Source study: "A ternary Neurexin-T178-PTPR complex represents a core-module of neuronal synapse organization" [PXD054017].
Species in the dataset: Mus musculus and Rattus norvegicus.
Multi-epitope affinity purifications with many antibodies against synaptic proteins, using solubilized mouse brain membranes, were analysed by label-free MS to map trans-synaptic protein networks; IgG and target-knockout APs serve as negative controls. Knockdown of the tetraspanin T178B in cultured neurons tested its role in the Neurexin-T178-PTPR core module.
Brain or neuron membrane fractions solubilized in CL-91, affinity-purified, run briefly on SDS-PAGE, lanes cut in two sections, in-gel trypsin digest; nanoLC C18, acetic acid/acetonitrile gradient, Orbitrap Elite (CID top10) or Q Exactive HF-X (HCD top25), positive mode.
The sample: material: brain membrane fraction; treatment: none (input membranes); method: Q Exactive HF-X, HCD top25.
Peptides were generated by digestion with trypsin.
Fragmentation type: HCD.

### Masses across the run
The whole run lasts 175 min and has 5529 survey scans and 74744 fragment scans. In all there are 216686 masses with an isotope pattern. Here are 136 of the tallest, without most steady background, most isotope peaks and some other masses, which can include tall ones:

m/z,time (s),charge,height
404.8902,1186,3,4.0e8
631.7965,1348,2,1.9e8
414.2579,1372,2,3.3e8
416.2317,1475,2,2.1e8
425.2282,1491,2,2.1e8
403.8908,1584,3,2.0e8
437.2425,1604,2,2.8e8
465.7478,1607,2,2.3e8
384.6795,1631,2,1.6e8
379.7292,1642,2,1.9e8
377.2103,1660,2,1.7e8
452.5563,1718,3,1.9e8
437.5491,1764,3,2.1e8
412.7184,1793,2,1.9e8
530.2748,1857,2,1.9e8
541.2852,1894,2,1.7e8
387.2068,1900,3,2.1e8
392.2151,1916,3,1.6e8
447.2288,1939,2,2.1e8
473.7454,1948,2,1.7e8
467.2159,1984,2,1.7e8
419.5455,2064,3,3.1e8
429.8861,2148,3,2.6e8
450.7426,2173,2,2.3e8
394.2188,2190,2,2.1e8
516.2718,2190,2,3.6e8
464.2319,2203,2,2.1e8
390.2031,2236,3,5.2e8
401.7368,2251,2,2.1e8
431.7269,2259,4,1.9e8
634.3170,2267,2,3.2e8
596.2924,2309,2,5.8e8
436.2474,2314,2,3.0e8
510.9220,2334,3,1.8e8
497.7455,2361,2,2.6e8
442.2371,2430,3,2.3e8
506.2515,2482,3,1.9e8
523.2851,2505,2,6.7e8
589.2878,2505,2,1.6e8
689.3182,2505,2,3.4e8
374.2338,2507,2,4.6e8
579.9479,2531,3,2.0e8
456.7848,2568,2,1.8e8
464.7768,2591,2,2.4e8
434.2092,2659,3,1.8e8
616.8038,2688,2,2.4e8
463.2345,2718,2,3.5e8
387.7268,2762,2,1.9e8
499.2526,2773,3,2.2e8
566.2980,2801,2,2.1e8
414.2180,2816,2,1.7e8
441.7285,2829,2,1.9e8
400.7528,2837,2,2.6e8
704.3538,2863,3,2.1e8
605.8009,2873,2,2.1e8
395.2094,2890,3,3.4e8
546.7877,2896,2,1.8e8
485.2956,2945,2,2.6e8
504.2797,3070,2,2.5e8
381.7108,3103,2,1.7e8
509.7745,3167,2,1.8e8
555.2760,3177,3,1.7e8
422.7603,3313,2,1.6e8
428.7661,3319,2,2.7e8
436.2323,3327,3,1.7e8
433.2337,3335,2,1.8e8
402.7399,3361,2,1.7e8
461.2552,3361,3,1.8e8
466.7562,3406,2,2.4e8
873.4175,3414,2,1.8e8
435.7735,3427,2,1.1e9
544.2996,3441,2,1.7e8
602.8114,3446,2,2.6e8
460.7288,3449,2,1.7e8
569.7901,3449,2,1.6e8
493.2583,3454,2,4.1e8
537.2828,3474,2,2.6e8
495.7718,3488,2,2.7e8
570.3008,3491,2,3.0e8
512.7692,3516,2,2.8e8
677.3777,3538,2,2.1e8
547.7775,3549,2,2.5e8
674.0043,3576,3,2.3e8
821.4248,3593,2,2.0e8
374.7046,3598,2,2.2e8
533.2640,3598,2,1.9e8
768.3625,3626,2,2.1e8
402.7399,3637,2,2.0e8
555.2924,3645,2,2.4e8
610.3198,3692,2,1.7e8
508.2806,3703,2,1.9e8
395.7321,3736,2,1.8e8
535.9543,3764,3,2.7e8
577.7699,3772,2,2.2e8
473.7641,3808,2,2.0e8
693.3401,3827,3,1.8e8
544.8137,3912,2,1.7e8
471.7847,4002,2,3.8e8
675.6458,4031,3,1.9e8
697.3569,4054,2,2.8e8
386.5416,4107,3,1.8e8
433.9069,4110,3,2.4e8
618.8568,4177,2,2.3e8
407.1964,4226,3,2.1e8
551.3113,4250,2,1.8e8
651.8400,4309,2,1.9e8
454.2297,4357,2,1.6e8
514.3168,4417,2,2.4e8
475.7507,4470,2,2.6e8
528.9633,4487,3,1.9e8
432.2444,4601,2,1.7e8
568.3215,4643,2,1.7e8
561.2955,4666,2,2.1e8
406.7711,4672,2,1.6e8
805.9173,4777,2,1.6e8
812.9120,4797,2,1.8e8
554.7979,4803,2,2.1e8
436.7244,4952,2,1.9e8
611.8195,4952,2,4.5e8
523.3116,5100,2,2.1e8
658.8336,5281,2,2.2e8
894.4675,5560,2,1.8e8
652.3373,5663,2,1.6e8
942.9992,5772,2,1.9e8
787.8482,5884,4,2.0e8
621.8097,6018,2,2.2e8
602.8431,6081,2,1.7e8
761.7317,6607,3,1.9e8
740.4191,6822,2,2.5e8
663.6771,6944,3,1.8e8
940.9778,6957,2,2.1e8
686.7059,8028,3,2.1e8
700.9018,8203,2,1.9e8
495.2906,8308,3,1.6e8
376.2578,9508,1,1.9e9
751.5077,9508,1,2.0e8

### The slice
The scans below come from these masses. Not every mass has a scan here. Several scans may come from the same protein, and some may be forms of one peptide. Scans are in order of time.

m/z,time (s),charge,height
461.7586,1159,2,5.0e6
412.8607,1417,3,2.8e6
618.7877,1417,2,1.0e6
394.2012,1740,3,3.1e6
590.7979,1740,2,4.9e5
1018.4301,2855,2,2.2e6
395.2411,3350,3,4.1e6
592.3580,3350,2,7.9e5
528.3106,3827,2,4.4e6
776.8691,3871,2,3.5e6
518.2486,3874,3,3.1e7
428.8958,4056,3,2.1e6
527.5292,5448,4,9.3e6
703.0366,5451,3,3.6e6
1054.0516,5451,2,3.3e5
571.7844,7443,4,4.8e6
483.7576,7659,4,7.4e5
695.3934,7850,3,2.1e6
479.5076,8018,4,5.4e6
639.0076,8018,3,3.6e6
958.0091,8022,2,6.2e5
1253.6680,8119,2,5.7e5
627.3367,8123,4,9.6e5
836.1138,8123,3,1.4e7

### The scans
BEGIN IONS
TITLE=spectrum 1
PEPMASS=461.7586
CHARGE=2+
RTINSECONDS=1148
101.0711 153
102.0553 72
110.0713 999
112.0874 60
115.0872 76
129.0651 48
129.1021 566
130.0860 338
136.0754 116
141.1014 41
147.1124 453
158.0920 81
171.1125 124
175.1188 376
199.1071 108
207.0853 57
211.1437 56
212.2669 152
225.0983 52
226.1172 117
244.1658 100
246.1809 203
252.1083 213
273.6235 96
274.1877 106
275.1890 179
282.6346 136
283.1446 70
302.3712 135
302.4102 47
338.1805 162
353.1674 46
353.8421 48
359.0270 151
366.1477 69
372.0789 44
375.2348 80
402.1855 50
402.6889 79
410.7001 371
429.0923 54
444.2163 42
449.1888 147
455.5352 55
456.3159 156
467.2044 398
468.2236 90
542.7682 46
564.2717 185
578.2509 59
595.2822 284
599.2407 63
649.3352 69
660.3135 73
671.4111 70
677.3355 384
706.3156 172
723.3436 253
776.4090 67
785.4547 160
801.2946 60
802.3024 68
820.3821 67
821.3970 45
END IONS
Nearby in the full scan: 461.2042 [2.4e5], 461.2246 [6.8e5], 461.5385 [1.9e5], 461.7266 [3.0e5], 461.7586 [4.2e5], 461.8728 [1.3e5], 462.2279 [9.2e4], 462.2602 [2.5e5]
Top candidate: HNNTPLVK
Conf.: 0.99
Source protein: Metabotropic glutamate receptor 3 (Grm3, Q9QYS2)
Ions assigned:
immonium H: 110.0713
y1-H2O+: 129.1021
y1-NH3+: 130.0860
y1+: 147.1124
int TP-CO: 171.1125
int TP: 199.1071
int PL: 211.1437
b4-H2O++: 225.0983
y2+: 246.1809
b2+: 252.1083
b5-H2O++: 273.6235
b5++: 282.6346
b3+: 366.1477
b4-H2O+: 449.1888
y4+: 456.3159
b4+: 467.2044
a6+: 649.3352
b6-NH3+: 660.3135
y6+: 671.4111
b6+: 677.3355
b7+: 776.4090
y7+: 785.4547

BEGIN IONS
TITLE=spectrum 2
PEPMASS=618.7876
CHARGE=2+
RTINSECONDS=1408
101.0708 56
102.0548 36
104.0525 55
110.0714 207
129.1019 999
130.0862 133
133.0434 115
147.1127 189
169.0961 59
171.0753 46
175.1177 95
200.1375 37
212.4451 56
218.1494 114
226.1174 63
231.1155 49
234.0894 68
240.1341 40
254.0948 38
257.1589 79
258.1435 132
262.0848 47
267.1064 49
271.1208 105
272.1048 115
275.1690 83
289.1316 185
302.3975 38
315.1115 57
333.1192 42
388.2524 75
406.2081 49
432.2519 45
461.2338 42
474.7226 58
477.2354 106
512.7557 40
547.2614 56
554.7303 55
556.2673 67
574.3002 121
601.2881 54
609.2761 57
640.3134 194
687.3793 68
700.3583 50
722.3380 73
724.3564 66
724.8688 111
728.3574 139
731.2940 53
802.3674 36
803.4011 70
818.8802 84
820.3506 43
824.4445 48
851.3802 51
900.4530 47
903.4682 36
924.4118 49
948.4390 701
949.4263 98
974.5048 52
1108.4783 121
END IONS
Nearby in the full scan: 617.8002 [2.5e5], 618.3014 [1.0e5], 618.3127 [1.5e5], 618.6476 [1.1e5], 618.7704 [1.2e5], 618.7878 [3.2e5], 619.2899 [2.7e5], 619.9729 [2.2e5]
Top candidate: KC(cam)PENFNEAK
Conf.: 0.99
Source protein: Metabotropic glutamate receptor 3 (Grm3, Q9QYS2) (or a close relative)
Ions assigned:
immonium E: 102.0548
y1-H2O+: 129.1019
y1-NH3+: 130.0862
immonium C(cam): 133.0434
y1+: 147.1127
y2-H2O+: 200.1375
y2+: 218.1494
b2-H2O+: 271.1208
b2-NH3+: 272.1048
b2+: 289.1316
y4+: 461.2338
y8++: 474.7226
y9++: 554.7303
y6+: 722.3380
int PENFNE: 731.2940
y7+: 851.3802
y8+: 948.4390
y8+ 13C: 949.4263
y9+: 1108.4783

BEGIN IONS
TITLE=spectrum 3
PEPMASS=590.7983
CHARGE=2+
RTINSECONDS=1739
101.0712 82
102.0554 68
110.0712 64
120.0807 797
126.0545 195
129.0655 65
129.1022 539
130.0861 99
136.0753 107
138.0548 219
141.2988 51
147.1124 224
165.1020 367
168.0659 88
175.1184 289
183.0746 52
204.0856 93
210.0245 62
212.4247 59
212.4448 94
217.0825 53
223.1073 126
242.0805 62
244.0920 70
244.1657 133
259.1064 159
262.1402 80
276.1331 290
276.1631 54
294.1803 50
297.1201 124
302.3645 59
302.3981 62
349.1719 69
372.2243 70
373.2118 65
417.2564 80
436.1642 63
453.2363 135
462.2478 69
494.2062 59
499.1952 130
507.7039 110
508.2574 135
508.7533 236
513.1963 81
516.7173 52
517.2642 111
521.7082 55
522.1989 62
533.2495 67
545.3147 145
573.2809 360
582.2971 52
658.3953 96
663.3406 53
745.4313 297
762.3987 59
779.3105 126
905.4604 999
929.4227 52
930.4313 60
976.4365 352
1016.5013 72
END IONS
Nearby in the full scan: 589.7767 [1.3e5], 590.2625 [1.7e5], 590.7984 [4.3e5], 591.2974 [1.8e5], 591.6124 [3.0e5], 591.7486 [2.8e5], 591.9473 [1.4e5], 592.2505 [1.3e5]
Top candidate: FQC(cam)SLQNKR
Conf.: 0.99
Source protein: Metabotropic glutamate receptor 3 (Grm3, Q9QYS2)
Ions assigned:
immonium Q: 101.0712
immonium F: 120.0807
y1+: 175.1184
b2-NH3+: 259.1064
b2+: 276.1331
y3+: 417.2564
b3+: 436.1642
y7++: 453.2363
y8-H2O++: 508.2574
y8-NH3++: 508.7533
y8++: 517.2642
y4+: 545.3147
y5+: 658.3953
y6+: 745.4313
y7+: 905.4604
y8-NH3+: 1016.5013

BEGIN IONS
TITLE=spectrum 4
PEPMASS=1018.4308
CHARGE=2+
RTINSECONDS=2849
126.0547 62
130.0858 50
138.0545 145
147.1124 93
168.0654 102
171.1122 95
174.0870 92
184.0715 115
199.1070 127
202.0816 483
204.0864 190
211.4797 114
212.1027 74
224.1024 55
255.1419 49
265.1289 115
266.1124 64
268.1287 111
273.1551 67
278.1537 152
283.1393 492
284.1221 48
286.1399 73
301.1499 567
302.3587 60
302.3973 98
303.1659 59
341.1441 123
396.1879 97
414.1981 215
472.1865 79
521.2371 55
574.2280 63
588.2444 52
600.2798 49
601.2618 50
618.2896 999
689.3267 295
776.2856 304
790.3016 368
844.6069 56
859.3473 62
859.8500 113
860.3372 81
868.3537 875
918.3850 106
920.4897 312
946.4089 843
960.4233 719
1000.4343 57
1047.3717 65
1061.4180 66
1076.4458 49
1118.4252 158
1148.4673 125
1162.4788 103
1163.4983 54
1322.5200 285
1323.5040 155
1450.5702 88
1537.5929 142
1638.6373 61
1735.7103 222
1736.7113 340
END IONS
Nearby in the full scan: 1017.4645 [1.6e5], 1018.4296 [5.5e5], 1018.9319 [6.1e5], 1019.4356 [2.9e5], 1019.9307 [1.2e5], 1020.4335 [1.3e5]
Top candidate: NSVPTSQC(cam)SDPC(pam)APNEMK
Conf.: 0.75
Source protein: Metabotropic glutamate receptor 3 (Grm3, Q9QYS2), if the peptide is right
Ions assigned:
y1-NH3+: 130.0858
y1+: 147.1124
int PT-CO: 171.1122
a2+: 174.0870
b2-H2O+: 184.0715
int PT: 199.1070
b2+: 202.0816
int PN: 212.1027
int PTS-H2O: 268.1287
a3+: 273.1551
y2+: 278.1537
b3-H2O+: 283.1393
b3-NH3+: 284.1221
int PTS: 286.1399
b3+: 301.1499
int PNE: 341.1441
int PTSQ: 414.1981
int PNEM: 472.1865
y4+: 521.2371
int PTSQC(cam): 574.2280
y5-H2O+: 600.2798
y5-NH3+: 601.2618
y5+: 618.2896
y6+: 689.3267
y15-H2O++: 859.3473
y15-NH3++: 859.8500
y15-NH3++ 13C: 860.3372
y15++: 868.3537
y8+: 960.4233
y10+: 1162.4788
y10+ 13C: 1163.4983
y11+: 1322.5200
y11+ 13C: 1323.5040
y12+: 1450.5702
y13+: 1537.5929
y14+: 1638.6373
y15+: 1735.7103
y15+ 13C: 1736.7113

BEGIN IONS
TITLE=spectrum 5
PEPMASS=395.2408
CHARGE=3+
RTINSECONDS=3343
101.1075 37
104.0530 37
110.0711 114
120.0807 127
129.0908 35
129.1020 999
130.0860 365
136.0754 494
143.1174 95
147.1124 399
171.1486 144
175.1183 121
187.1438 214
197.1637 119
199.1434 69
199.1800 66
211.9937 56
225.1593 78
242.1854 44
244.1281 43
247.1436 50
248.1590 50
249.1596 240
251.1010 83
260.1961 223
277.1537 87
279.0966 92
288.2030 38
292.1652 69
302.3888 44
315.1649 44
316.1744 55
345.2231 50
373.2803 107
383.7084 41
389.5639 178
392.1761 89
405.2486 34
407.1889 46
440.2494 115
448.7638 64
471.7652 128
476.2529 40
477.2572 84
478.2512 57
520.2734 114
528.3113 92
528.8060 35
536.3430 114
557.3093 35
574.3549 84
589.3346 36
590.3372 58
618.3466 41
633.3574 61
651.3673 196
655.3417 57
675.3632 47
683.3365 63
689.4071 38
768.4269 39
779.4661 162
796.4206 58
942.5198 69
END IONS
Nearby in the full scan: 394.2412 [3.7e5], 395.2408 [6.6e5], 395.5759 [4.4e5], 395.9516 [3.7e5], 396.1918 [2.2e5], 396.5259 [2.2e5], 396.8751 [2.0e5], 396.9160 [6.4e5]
Top candidate: KLYKDYLLK
Conf.: 0.99
Source protein: Metabotropic glutamate receptor 3 (Grm3, Q9QYS2)
Ions assigned:
a1+: 101.1075
y1-H2O+: 129.1020
y1-NH3+: 130.0860
immonium Y: 136.0754
y1+: 147.1124
y3++: 187.1438
b2-NH3+: 225.1593
b2+: 242.1854
int KD: 244.1281
int LY-CO: 249.1596
int DY-CO: 251.1010
y2+: 260.1961
int LY: 277.1537
int DY: 279.0966
int YK: 292.1652
b5-NH3++: 316.1744
y3+: 373.2803
prec-NH3+++: 389.5639
int DYL: 392.1761
b3+: 405.2486
int YKD: 407.1889
y7++: 471.7652
int LYKD: 520.2734
y8++: 528.3113
y8++ 13C: 528.8060
y4+: 536.3430
y5-H2O+: 633.3574
y5+: 651.3673
y6+: 779.4661
y7+: 942.5198

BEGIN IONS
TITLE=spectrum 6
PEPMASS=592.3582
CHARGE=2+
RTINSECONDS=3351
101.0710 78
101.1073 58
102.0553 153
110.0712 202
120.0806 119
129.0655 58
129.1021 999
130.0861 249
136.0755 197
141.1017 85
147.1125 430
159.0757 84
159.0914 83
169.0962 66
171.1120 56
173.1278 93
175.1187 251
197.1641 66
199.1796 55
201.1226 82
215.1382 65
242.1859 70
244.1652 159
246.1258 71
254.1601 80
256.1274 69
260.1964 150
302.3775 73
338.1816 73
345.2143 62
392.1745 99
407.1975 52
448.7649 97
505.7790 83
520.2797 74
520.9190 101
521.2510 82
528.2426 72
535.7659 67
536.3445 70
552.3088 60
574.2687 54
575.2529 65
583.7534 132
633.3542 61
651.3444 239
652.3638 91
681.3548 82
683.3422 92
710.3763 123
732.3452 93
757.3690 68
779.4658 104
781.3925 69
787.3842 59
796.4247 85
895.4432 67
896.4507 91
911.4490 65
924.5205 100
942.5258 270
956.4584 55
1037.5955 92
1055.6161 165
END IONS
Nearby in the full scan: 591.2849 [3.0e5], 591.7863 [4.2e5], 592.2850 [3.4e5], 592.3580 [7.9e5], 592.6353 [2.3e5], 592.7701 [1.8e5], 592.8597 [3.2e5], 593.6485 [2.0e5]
The same neutral mass as scan 5, at another charge and at about the same time. The peaks in common include scan 5's b2+, y1+, y2+, y4+, y6+ and y7+.
Top candidate: KLYKDYLLK
Conf.: 0.99
Source protein: Metabotropic glutamate receptor 3 (Grm3, Q9QYS2)
Ions assigned:
a1+: 101.1073
y1-H2O+: 129.1021
y1-NH3+: 130.0861
immonium Y: 136.0755
y1+: 147.1125
b2+: 242.1859
y2+: 260.1964
int DYL: 392.1745
int YKD: 407.1975
int LYKD: 520.2797
y4+: 536.3445
y5-H2O+: 633.3542
y6+: 779.4658
b7+: 924.5205
y7+: 942.5258
b8+: 1037.5955
y8+: 1055.6161

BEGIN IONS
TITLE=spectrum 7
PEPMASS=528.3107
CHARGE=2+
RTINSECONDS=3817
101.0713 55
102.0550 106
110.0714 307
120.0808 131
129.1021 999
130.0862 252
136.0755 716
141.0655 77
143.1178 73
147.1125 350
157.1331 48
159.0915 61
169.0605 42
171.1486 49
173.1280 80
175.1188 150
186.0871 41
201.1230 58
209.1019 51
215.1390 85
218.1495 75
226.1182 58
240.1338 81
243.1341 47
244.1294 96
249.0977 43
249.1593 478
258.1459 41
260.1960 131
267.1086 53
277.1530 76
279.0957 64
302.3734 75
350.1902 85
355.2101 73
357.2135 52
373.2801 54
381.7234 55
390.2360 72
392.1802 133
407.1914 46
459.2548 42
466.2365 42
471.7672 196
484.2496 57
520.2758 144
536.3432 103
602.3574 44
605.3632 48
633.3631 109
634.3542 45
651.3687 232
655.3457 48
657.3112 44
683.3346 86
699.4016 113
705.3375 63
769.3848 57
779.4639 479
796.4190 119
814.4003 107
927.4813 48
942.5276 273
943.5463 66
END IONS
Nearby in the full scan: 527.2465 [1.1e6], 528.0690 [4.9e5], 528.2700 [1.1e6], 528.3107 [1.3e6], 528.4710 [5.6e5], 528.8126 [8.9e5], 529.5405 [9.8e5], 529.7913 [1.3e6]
Compared with scan 5, the neutral mass is about 128.09 Da lighter. The peaks in common include that scan's y1+, y2+, y3+, y4+, y5+, y6+, y7+ and y7++. Moved by the same mass: that scan's b3+ to 277.1530 (b2+ here).
Top candidate: LYKDYLLK
Conf.: 0.99
Source protein: Metabotropic glutamate receptor 3 (Grm3, Q9QYS2)
Ions assigned:
y1-H2O+: 129.1021
y1-NH3+: 130.0862
immonium Y: 136.0755
y1+: 147.1125
int KD: 244.1294
a2+: 249.1593
y2+: 260.1960
b2+: 277.1530
int DY: 279.0957
y3+: 373.2801
y6-NH3++: 381.7234
y6++: 390.2360
int DYL: 392.1802
int YKD: 407.1914
y7++: 471.7672
b4+: 520.2758
y4+: 536.3432
y5-H2O+: 633.3631
y5+: 651.3687
a5+: 655.3457
b5+: 683.3346
y6+: 779.4639
b6+: 796.4190
y7+: 942.5276
y7+ 13C: 943.5463

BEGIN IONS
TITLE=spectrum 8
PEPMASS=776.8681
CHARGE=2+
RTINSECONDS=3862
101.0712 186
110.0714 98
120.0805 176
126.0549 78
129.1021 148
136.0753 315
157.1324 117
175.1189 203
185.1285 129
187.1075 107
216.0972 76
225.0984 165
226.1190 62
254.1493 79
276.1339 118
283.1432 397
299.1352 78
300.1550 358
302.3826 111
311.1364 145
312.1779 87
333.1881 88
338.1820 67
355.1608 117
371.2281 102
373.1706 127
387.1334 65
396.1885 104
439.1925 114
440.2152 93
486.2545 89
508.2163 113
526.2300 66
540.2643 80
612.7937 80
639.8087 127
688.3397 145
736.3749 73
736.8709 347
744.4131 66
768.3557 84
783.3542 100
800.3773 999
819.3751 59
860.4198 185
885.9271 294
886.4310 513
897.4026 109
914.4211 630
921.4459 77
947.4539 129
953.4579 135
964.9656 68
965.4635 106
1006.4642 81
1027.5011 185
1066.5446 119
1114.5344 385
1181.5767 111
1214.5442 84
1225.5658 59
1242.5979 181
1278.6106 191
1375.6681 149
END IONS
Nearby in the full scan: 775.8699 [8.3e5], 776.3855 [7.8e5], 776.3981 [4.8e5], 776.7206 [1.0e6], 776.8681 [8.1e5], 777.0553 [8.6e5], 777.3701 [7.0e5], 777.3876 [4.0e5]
Top candidate: YFQSLNPYNNHR
Conf.: 0.99
Source protein: Metabotropic glutamate receptor 3 (Grm3, Q9QYS2)
Ions assigned:
immonium Q: 101.0712
immonium H: 110.0714
immonium F: 120.0805
immonium Y: 136.0753
y1+: 175.1189
int QS: 216.0972
int FQ: 276.1339
a2+: 283.1432
b2+: 311.1364
y2+: 312.1779
b3+: 439.1925
b4-H2O+: 508.2163
b4+: 526.2300
y4+: 540.2643
y10-H2O++: 612.7937
prec-NH3++: 768.3557
y6-NH3+: 783.3542
y6+: 800.3773
y7-NH3+: 897.4026
y7+: 914.4211
y8+: 1027.5011
y9+: 1114.5344
y10-NH3+: 1225.5658
y10+: 1242.5979
Likely co-fragmented peptide: LADVSAPSGGPPPPHSPYSGPPSR, charge 3, m/z 776.39; its peaks: b2+ 185.1285, b3+ 300.1550, b5+ 486.2545, y8+ 860.4198, y9+ 947.4539, y11+ 1181.5767, y12+ 1278.6106, y13+ 1375.6681

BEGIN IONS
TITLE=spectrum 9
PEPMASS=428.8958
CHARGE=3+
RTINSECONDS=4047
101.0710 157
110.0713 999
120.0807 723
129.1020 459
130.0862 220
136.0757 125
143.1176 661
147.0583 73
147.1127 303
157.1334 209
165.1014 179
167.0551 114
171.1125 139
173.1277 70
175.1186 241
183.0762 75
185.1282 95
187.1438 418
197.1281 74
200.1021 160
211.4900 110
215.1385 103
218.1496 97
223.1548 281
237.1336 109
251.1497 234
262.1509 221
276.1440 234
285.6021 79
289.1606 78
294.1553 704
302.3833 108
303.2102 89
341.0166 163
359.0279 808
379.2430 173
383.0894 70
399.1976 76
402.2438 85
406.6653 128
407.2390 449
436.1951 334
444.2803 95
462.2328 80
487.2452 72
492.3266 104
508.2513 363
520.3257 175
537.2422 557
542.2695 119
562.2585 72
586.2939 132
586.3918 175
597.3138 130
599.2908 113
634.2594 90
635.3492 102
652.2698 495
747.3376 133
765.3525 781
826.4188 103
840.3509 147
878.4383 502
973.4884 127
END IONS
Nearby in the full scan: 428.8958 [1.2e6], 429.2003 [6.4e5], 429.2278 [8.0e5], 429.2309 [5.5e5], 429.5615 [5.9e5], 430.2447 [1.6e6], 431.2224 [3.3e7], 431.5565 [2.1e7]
Top candidate: LGVHILDTC(pam)SR
Conf.: 0.90
Source protein: Metabotropic glutamate receptor 3 (Grm3, Q9QYS2)
Ions assigned:
immonium H: 110.0713
a2+: 143.1176
b2+: 171.1125
y1+: 175.1186
int HI-CO: 223.1548
int VH: 237.1336
int HI: 251.1497
y2+: 262.1509
int GVH: 294.1553
a4+: 379.2430
b4+: 407.2390
y3+: 436.1951
a5+: 492.3266
y8++: 508.2513
b5+: 520.3257
y4+: 537.2422
y10++: 586.2939
y5-H2O+: 634.2594
y5+: 652.2698
y6-H2O+: 747.3376
y6+: 765.3525
y7+: 878.4383

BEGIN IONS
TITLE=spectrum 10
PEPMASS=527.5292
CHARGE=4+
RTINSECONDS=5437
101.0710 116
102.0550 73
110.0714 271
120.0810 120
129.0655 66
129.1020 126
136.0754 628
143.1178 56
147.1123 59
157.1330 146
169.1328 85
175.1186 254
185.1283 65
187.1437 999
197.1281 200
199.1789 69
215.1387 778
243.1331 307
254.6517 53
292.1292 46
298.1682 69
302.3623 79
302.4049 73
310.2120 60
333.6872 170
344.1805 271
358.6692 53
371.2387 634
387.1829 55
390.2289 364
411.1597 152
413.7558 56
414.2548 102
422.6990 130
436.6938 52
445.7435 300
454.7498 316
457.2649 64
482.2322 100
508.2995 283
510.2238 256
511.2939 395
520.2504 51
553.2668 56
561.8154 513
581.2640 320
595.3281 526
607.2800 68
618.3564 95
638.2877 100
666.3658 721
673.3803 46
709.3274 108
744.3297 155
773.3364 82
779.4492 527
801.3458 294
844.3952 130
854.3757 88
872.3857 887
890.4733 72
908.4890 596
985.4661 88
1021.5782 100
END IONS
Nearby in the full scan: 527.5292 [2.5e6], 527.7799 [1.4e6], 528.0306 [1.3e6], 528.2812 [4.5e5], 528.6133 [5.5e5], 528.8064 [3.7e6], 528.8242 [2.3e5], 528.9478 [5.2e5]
Top candidate: GSEHVAYGAITLELASHPVR
Conf.: 0.99
Source protein: Metabotropic glutamate receptor 3 (Grm3, Q9QYS2)
Ions assigned:
int GA-CO: 101.0710
immonium E: 102.0550
immonium H: 110.0714
int GA: 129.0655
immonium Y: 136.0754
int AI-CO: 157.1330
int PV-CO: 169.1328
y1+: 175.1186
int AI: 185.1283
int IT-CO: 187.1437
int PV: 197.1281
int IT: 215.1387
int LE: 243.1331
y4++: 254.6517
int AYG: 292.1292
y5++: 298.1682
y6++: 333.6872
int TLE: 344.1805
y3+: 371.2387
y7++: 390.2289
b4+: 411.1597
b9++: 436.6938
y8-H2O++: 445.7435
y8++: 454.7498
int ITLE: 457.2649
a5+: 482.2322
y4+: 508.2995
b5+: 510.2238
y9++: 511.2939
a6+: 553.2668
y10++: 561.8154
b6+: 581.2640
y5+: 595.3281
y11++: 618.3564
y6+: 666.3658
y13-H2O++: 673.3803
b7+: 744.3297
y7+: 779.4492
b8+: 801.3458
a9+: 844.3952
b9-H2O+: 854.3757
b9+: 872.3857
y8-H2O+: 890.4733
y8+: 908.4890
b10+: 985.4661
y9+: 1021.5782

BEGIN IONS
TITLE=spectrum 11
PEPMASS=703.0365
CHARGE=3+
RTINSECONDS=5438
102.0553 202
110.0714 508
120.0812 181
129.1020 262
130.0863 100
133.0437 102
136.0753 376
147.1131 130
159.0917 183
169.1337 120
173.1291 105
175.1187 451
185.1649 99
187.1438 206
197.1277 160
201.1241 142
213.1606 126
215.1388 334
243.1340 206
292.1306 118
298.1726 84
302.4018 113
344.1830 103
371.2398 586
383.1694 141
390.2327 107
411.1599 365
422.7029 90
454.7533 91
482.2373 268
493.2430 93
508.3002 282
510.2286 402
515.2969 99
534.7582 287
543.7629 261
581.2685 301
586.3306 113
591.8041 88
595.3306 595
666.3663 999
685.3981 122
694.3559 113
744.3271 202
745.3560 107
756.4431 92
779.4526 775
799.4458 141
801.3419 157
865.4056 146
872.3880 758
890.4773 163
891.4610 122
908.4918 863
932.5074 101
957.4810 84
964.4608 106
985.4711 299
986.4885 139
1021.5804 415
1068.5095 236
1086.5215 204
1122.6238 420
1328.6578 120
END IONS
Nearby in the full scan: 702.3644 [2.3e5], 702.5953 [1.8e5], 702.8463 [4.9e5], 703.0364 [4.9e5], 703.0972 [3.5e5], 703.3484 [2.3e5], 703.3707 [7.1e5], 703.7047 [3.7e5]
Same neutral mass as scan 10, at another charge and at about the same time. Recurring here: scan 10's y5+, y5++, y6+, y7+, y7++, y8+, y8++ and y9+.
Top candidate: GSEHVAYGAITLELASHPVR
Conf.: 0.99
Source protein: Metabotropic glutamate receptor 3 (Grm3, Q9QYS2)
Ions assigned:
immonium E: 102.0553
immonium H: 110.0714
immonium Y: 136.0753
int PV-CO: 169.1337
y1+: 175.1187
int IT-CO: 187.1438
int PV: 197.1277
int IT: 215.1388
int LE: 243.1340
int AYG: 292.1306
y5++: 298.1726
int TLE: 344.1830
y3+: 371.2398
a4+: 383.1694
y7++: 390.2327
b4+: 411.1599
y8++: 454.7533
a5+: 482.2373
b10++: 493.2430
y4+: 508.3002
b5+: 510.2286
b11-H2O++: 534.7582
b11++: 543.7629
b6+: 581.2685
y5+: 595.3306
y6+: 666.3663
b7+: 744.3271
y7+: 779.4526
y15++: 799.4458
b8+: 801.3419
b9+: 872.3880
y8-H2O+: 890.4773
y8-NH3+: 891.4610
y8+: 908.4918
a10+: 957.4810
b10+: 985.4711
b10+ 13C: 986.4885
y9+: 1021.5804
b11-H2O+: 1068.5095
b11+: 1086.5215
y10+: 1122.6238
b13+: 1328.6578

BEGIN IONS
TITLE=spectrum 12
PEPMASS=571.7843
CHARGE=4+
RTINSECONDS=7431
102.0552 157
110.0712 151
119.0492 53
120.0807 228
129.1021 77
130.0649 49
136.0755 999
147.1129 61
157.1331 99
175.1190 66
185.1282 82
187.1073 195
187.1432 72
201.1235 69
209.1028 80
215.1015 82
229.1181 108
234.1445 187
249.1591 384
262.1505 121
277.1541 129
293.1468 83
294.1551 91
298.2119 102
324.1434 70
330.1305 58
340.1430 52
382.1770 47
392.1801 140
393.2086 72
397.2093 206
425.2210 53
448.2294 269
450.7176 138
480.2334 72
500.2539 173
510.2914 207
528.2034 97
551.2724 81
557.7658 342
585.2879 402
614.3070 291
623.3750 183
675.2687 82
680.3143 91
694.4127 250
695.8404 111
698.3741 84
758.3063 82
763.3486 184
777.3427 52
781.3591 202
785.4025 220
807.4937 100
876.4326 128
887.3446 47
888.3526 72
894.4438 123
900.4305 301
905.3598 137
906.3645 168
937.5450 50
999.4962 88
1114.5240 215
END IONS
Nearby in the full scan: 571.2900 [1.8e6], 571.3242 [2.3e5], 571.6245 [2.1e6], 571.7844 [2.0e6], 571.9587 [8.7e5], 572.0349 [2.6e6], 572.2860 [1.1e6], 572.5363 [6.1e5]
Top candidate: VGHWAETLYLDVDSIHWSR
Conf.: 0.99
Source protein: Metabotropic glutamate receptor 3 (Grm3, Q9QYS2)
Ions assigned:
immonium E: 102.0552
immonium H: 110.0712
a2+: 129.1021
immonium Y: 136.0755
y1+: 175.1190
int DV-CO: 187.1073
int SI: 201.1235
int DV: 215.1015
int LD: 229.1181
int LY-CO: 249.1591
y2+: 262.1505
int LY: 277.1541
y4++: 293.1468
b3+: 294.1551
int HW: 324.1434
int DVD: 330.1305
b7-H2O++: 382.1770
int YLD: 392.1801
y6++: 393.2086
y3+: 448.2294
y7++: 450.7176
b4+: 480.2334
y8++: 500.2539
b5+: 551.2724
y9++: 557.7658
y4+: 585.2879
y10++: 614.3070
b6+: 680.3143
y11++: 695.8404
y5+: 698.3741
b7-H2O+: 763.3486
b7+: 781.3591
y6+: 785.4025
b8-H2O+: 876.4326
b8+: 894.4438
y7+: 900.4305
y8+: 999.4962
y9+: 1114.5240
Likely co-fragmented peptide: AHMGMFTELAILYSK, charge 3, m/z 571.29; its peaks: y1+ 147.1129, b2+ 209.1028, y2+ 234.1445, b3+ 340.1430, y3+ 397.2093, y4+ 510.2914, b5+ 528.2034, y5+ 623.3750, b6+ 675.2687, y6+ 694.4127, y7+ 807.4937, b8+ 905.3598

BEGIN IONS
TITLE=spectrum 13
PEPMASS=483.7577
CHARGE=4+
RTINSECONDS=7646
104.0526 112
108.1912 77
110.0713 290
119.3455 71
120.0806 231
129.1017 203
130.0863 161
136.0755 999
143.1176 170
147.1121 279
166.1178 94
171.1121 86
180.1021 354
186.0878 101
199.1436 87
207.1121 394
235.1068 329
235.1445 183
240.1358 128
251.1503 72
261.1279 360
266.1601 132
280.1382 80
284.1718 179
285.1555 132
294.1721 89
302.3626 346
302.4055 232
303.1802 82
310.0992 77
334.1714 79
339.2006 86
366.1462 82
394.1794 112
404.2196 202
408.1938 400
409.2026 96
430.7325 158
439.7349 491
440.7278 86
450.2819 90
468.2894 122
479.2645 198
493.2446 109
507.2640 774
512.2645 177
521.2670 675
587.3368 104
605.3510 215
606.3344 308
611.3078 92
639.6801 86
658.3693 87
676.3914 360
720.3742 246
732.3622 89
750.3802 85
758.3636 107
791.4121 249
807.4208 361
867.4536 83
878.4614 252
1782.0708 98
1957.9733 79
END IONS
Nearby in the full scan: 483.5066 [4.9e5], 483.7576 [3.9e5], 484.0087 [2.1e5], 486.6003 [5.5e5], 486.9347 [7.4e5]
Top candidate: IM(ox)FVVNAVYAMAHALHK with an M+1 precursor
Conf.: 0.99
Source protein: Metabotropic glutamate receptor 3 (Grm3, Q9QYS2)
Ions assigned:
immonium M: 104.0526
immonium H: 110.0713
immonium F: 120.0806
y1-H2O+: 129.1017
y1-NH3+: 130.0863
immonium Y: 136.0755
int AV-CO: 143.1176
y1+: 147.1121
int AV: 171.1121
int NA: 186.0878
int VV: 199.1436
int YA-CO: 207.1121
int YA: 235.1068
int LH: 251.1503
b2+: 261.1279
y2-H2O+: 266.1601
int AHA: 280.1382
y2+: 284.1718
int VNA: 285.1555
y5++: 303.1802
int AVY: 334.1714
int YAM: 366.1462
int M(ox)FV: 394.1794
y7++: 404.2196
b3+: 408.1938
b3+ 13C: 409.2026
y8++: 439.7349
y4-H2O+: 450.2819
y4+: 468.2894
a4+: 479.2645
int M(ox)FVV: 493.2446
b4+: 507.2640
y9++: 521.2670
y5+: 605.3510
b5+: 606.3344
y6+: 676.3914
b6+: 720.3742
b13++: 732.3622
b7+: 791.4121
y7+: 807.4208
y8+: 878.4614

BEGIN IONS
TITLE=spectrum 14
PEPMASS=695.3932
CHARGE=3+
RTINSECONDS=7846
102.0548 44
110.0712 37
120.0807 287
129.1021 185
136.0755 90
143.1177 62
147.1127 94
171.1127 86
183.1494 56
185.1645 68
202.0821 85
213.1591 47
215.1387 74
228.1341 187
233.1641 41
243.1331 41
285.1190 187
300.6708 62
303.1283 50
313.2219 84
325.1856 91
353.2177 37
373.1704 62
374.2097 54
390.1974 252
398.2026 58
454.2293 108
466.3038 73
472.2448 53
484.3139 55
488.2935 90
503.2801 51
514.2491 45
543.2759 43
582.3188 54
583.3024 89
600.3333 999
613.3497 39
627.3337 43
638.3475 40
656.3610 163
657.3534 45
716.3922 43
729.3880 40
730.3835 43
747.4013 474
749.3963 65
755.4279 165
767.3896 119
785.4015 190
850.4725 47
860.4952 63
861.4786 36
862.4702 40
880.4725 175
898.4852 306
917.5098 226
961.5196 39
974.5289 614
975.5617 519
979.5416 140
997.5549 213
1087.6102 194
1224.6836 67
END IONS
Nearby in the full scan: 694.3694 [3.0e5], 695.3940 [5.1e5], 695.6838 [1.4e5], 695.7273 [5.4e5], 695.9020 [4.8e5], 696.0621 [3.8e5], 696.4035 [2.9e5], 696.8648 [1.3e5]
Top candidate: EIKIEGDLVLGGLFPINEK
Conf.: 0.99
Source protein: Metabotropic glutamate receptor 3 (Grm3, Q9QYS2)
Ions assigned:
a1+: 102.0548
immonium F: 120.0807
y1-H2O+: 129.1021
int LG-CO: 143.1177
y1+: 147.1127
int LG: 171.1127
int LV-CO: 185.1645
int LV: 213.1591
a2+: 215.1387
int IN: 228.1341
b2+: 243.1331
y5++: 300.6708
int PIN: 325.1856
b3-H2O+: 353.2177
y3-NH3+: 373.1704
y3+: 390.1974
int PINE: 454.2293
b4-H2O+: 466.3038
b4+: 484.3139
y4+: 503.2801
y5-H2O+: 582.3188
y5-NH3+: 583.3024
y5+: 600.3333
b5+: 613.3497
y6-H2O+: 729.3880
y6+: 747.4013
b7-H2O+: 767.3896
b7+: 785.4015
b8-H2O+: 880.4725
b8+: 898.4852
y8+: 917.5098
y9+: 974.5289
b9-H2O+: 979.5416
b9+: 997.5549
y10+: 1087.6102
b12+: 1224.6836

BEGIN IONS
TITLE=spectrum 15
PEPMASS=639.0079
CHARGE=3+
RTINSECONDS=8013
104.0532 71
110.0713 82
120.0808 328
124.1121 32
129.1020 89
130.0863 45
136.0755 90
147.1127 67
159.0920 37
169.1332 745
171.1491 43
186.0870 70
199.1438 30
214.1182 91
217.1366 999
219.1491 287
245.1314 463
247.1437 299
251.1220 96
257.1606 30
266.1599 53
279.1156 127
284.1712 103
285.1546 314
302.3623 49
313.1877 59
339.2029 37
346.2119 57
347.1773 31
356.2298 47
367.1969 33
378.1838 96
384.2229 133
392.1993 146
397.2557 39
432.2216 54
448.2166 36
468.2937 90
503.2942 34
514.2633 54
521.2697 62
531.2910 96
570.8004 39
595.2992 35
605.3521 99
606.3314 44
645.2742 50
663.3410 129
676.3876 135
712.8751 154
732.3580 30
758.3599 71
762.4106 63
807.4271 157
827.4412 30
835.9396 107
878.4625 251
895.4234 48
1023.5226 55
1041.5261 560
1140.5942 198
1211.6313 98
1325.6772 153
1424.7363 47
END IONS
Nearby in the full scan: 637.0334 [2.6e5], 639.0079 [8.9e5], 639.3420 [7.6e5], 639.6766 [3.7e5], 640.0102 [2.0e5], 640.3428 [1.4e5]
Top candidate: IMFVVNAVYAMAHALHK
Conf.: 0.99
Source protein: Metabotropic glutamate receptor 3 (Grm3, Q9QYS2)
Ions assigned:
immonium M: 104.0532
immonium H: 110.0713
immonium F: 120.0808
y1-H2O+: 129.1020
y1-NH3+: 130.0863
immonium Y: 136.0755
y1+: 147.1127
int VV-CO: 171.1491
int NA: 186.0870
int VV: 199.1438
int VN: 214.1182
a2+: 217.1366
int FV-CO: 219.1491
b2+: 245.1314
int FV: 247.1437
int MF-CO: 251.1220
y2-H2O+: 266.1599
int MF: 279.1156
y2+: 284.1712
int VNA: 285.1546
int VVN: 313.1877
int FVV: 346.2119
int MFV: 378.1838
int VVNA: 384.2229
b3+: 392.1993
y3+: 397.2557
int NAVY: 448.2166
y4+: 468.2937
y9++: 521.2697
y10++: 570.8004
y5+: 605.3521
y12++: 663.3410
y6+: 676.3876
y13++: 712.8751
y14++: 762.4106
y7+: 807.4271
y15++: 835.9396
y8+: 878.4625
y9+: 1041.5261
y10+: 1140.5942
y11+: 1211.6313
y12+: 1325.6772
y13+: 1424.7363

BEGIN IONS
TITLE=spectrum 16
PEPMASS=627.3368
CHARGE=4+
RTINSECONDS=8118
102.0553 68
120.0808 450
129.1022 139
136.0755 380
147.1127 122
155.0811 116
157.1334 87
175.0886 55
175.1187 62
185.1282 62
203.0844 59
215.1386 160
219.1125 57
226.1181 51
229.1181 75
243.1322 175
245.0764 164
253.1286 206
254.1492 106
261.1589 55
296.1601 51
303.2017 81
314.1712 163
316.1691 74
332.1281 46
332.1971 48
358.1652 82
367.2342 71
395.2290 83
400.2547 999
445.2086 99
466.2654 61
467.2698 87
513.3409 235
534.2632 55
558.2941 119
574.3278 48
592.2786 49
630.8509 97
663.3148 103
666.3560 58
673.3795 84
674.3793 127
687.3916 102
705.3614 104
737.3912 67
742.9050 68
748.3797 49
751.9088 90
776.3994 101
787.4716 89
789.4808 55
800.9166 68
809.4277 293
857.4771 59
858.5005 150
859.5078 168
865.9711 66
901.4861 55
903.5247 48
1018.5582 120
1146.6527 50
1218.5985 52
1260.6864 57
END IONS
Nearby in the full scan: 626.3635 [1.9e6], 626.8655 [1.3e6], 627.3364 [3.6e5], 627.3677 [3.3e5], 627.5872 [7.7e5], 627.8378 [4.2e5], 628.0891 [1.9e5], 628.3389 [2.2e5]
Top candidate: LEAMLFAIDEINKDNYLLPGVK
Conf.: 0.99
Source protein: Metabotropic glutamate receptor 3 (Grm3, Q9QYS2)
Ions assigned:
immonium E: 102.0553
immonium F: 120.0808
y1-H2O+: 129.1022
immonium Y: 136.0755
y1+: 147.1127
int PG: 155.0811
int AI-CO: 157.1334
int AM-CO: 175.0886
int AI: 185.1282
int AM: 203.0844
a2+: 215.1386
int FA: 219.1125
int ID: 229.1181
b2+: 243.1322
int DE: 245.0764
int PGV: 254.1492
int LF: 261.1589
b3-H2O+: 296.1601
y3+: 303.2017
b3+: 314.1712
int AML: 316.1691
int EAM: 332.1281
int LFA: 332.1971
int IDE: 358.1652
int LPGV: 367.2342
y4+: 400.2547
b4+: 445.2086
y5+: 513.3409
b5+: 558.2941
y11++: 630.8509
y12++: 687.3916
b6+: 705.3614
y13-H2O++: 742.9050
y13++: 751.9088
b7+: 776.3994
y7+: 789.4808
y14-NH3++: 800.9166
y14++: 809.4277
y15++: 865.9711
y16++: 901.4861
y8+: 903.5247
y9+: 1018.5582
y10+: 1146.6527
y11+: 1260.6864

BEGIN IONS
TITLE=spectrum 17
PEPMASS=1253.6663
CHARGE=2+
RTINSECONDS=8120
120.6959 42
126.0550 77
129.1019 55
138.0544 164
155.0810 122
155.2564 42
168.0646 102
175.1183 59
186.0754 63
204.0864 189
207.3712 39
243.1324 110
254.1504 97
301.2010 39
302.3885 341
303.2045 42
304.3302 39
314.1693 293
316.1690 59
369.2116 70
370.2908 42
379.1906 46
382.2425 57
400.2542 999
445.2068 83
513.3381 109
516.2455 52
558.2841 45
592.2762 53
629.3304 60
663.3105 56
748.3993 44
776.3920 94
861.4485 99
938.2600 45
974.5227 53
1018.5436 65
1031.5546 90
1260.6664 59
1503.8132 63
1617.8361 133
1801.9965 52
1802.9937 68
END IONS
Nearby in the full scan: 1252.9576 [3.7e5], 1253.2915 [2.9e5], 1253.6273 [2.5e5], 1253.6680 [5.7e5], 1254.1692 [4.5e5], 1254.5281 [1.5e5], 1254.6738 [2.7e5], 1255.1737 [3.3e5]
The same neutral mass as scan 16, in a different charge state and at about the same time. The peaks in common include scan 16's b4+, b5+, b7+, y3+, y4+, y5+, y9+ and y11+.
Top candidate: LEAMLFAIDEINKDNYLLPGVK
Conf.: 0.99
Source protein: Metabotropic glutamate receptor 3 (Grm3, Q9QYS2)
Ions assigned:
y1-H2O+: 129.1019
int PG: 155.0810
b2+: 243.1324
int PGV: 254.1504
y3+: 303.2045
b3+: 314.1693
int AML: 316.1690
y4-H2O+: 382.2425
y4+: 400.2542
b4+: 445.2068
y5+: 513.3381
b5+: 558.2841
a7+: 748.3993
b7+: 776.3920
y9+: 1018.5436
y18++: 1031.5546
y11+: 1260.6664
y14+: 1617.8361
y16+: 1801.9965
y16+ 13C: 1802.9937

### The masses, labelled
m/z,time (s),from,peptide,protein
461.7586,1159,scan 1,HNNTPLVK,Grm3
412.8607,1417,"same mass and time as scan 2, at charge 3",KC(cam)PENFNEAK,Grm3 (or a close relative)
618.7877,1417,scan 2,KC(cam)PENFNEAK,Grm3 (or a close relative)
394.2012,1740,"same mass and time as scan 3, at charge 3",FQC(cam)SLQNKR,Grm3
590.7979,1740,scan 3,FQC(cam)SLQNKR,Grm3
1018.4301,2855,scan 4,NSVPTSQC(cam)SDPC(pam)APNEMK (uncertain),"Grm3, if the peptide is right"
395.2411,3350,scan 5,KLYKDYLLK,Grm3
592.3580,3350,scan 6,KLYKDYLLK,Grm3
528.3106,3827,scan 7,LYKDYLLK,Grm3
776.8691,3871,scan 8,YFQSLNPYNNHR,Grm3
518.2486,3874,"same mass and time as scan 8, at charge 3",YFQSLNPYNNHR,Grm3
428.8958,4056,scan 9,LGVHILDTC(pam)SR,Grm3
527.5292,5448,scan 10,GSEHVAYGAITLELASHPVR,Grm3
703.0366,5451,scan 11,GSEHVAYGAITLELASHPVR,Grm3
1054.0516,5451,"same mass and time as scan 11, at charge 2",GSEHVAYGAITLELASHPVR,Grm3
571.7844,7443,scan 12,VGHWAETLYLDVDSIHWSR,Grm3
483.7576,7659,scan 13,IM(ox)FVVNAVYAMAHALHK with an M+1 precursor,Grm3
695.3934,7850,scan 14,EIKIEGDLVLGGLFPINEK,Grm3
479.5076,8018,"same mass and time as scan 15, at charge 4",IMFVVNAVYAMAHALHK,Grm3
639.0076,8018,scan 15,IMFVVNAVYAMAHALHK,Grm3
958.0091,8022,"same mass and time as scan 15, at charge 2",IMFVVNAVYAMAHALHK,Grm3
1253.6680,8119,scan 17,LEAMLFAIDEINKDNYLLPGVK,Grm3
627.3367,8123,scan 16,LEAMLFAIDEINKDNYLLPGVK,Grm3
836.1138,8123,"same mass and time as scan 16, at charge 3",LEAMLFAIDEINKDNYLLPGVK,Grm3

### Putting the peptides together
- Scans 1, 2, 3, 5, 6, 7, 8, 9, 10, 11, 12, 13, 14, 15, 16 and 17: 12 peptides of Metabotropic glutamate receptor 3 (Grm3, Q9QYS2). These scans cover residues 32-50, 69-101, 312-331, 336-347, 359-367, 390-406, 429-437, 483-501, 601-608 and 760-769 of its 879 residues. 1 of the peptides could also come from a close relative. Scan 4 may belong here too.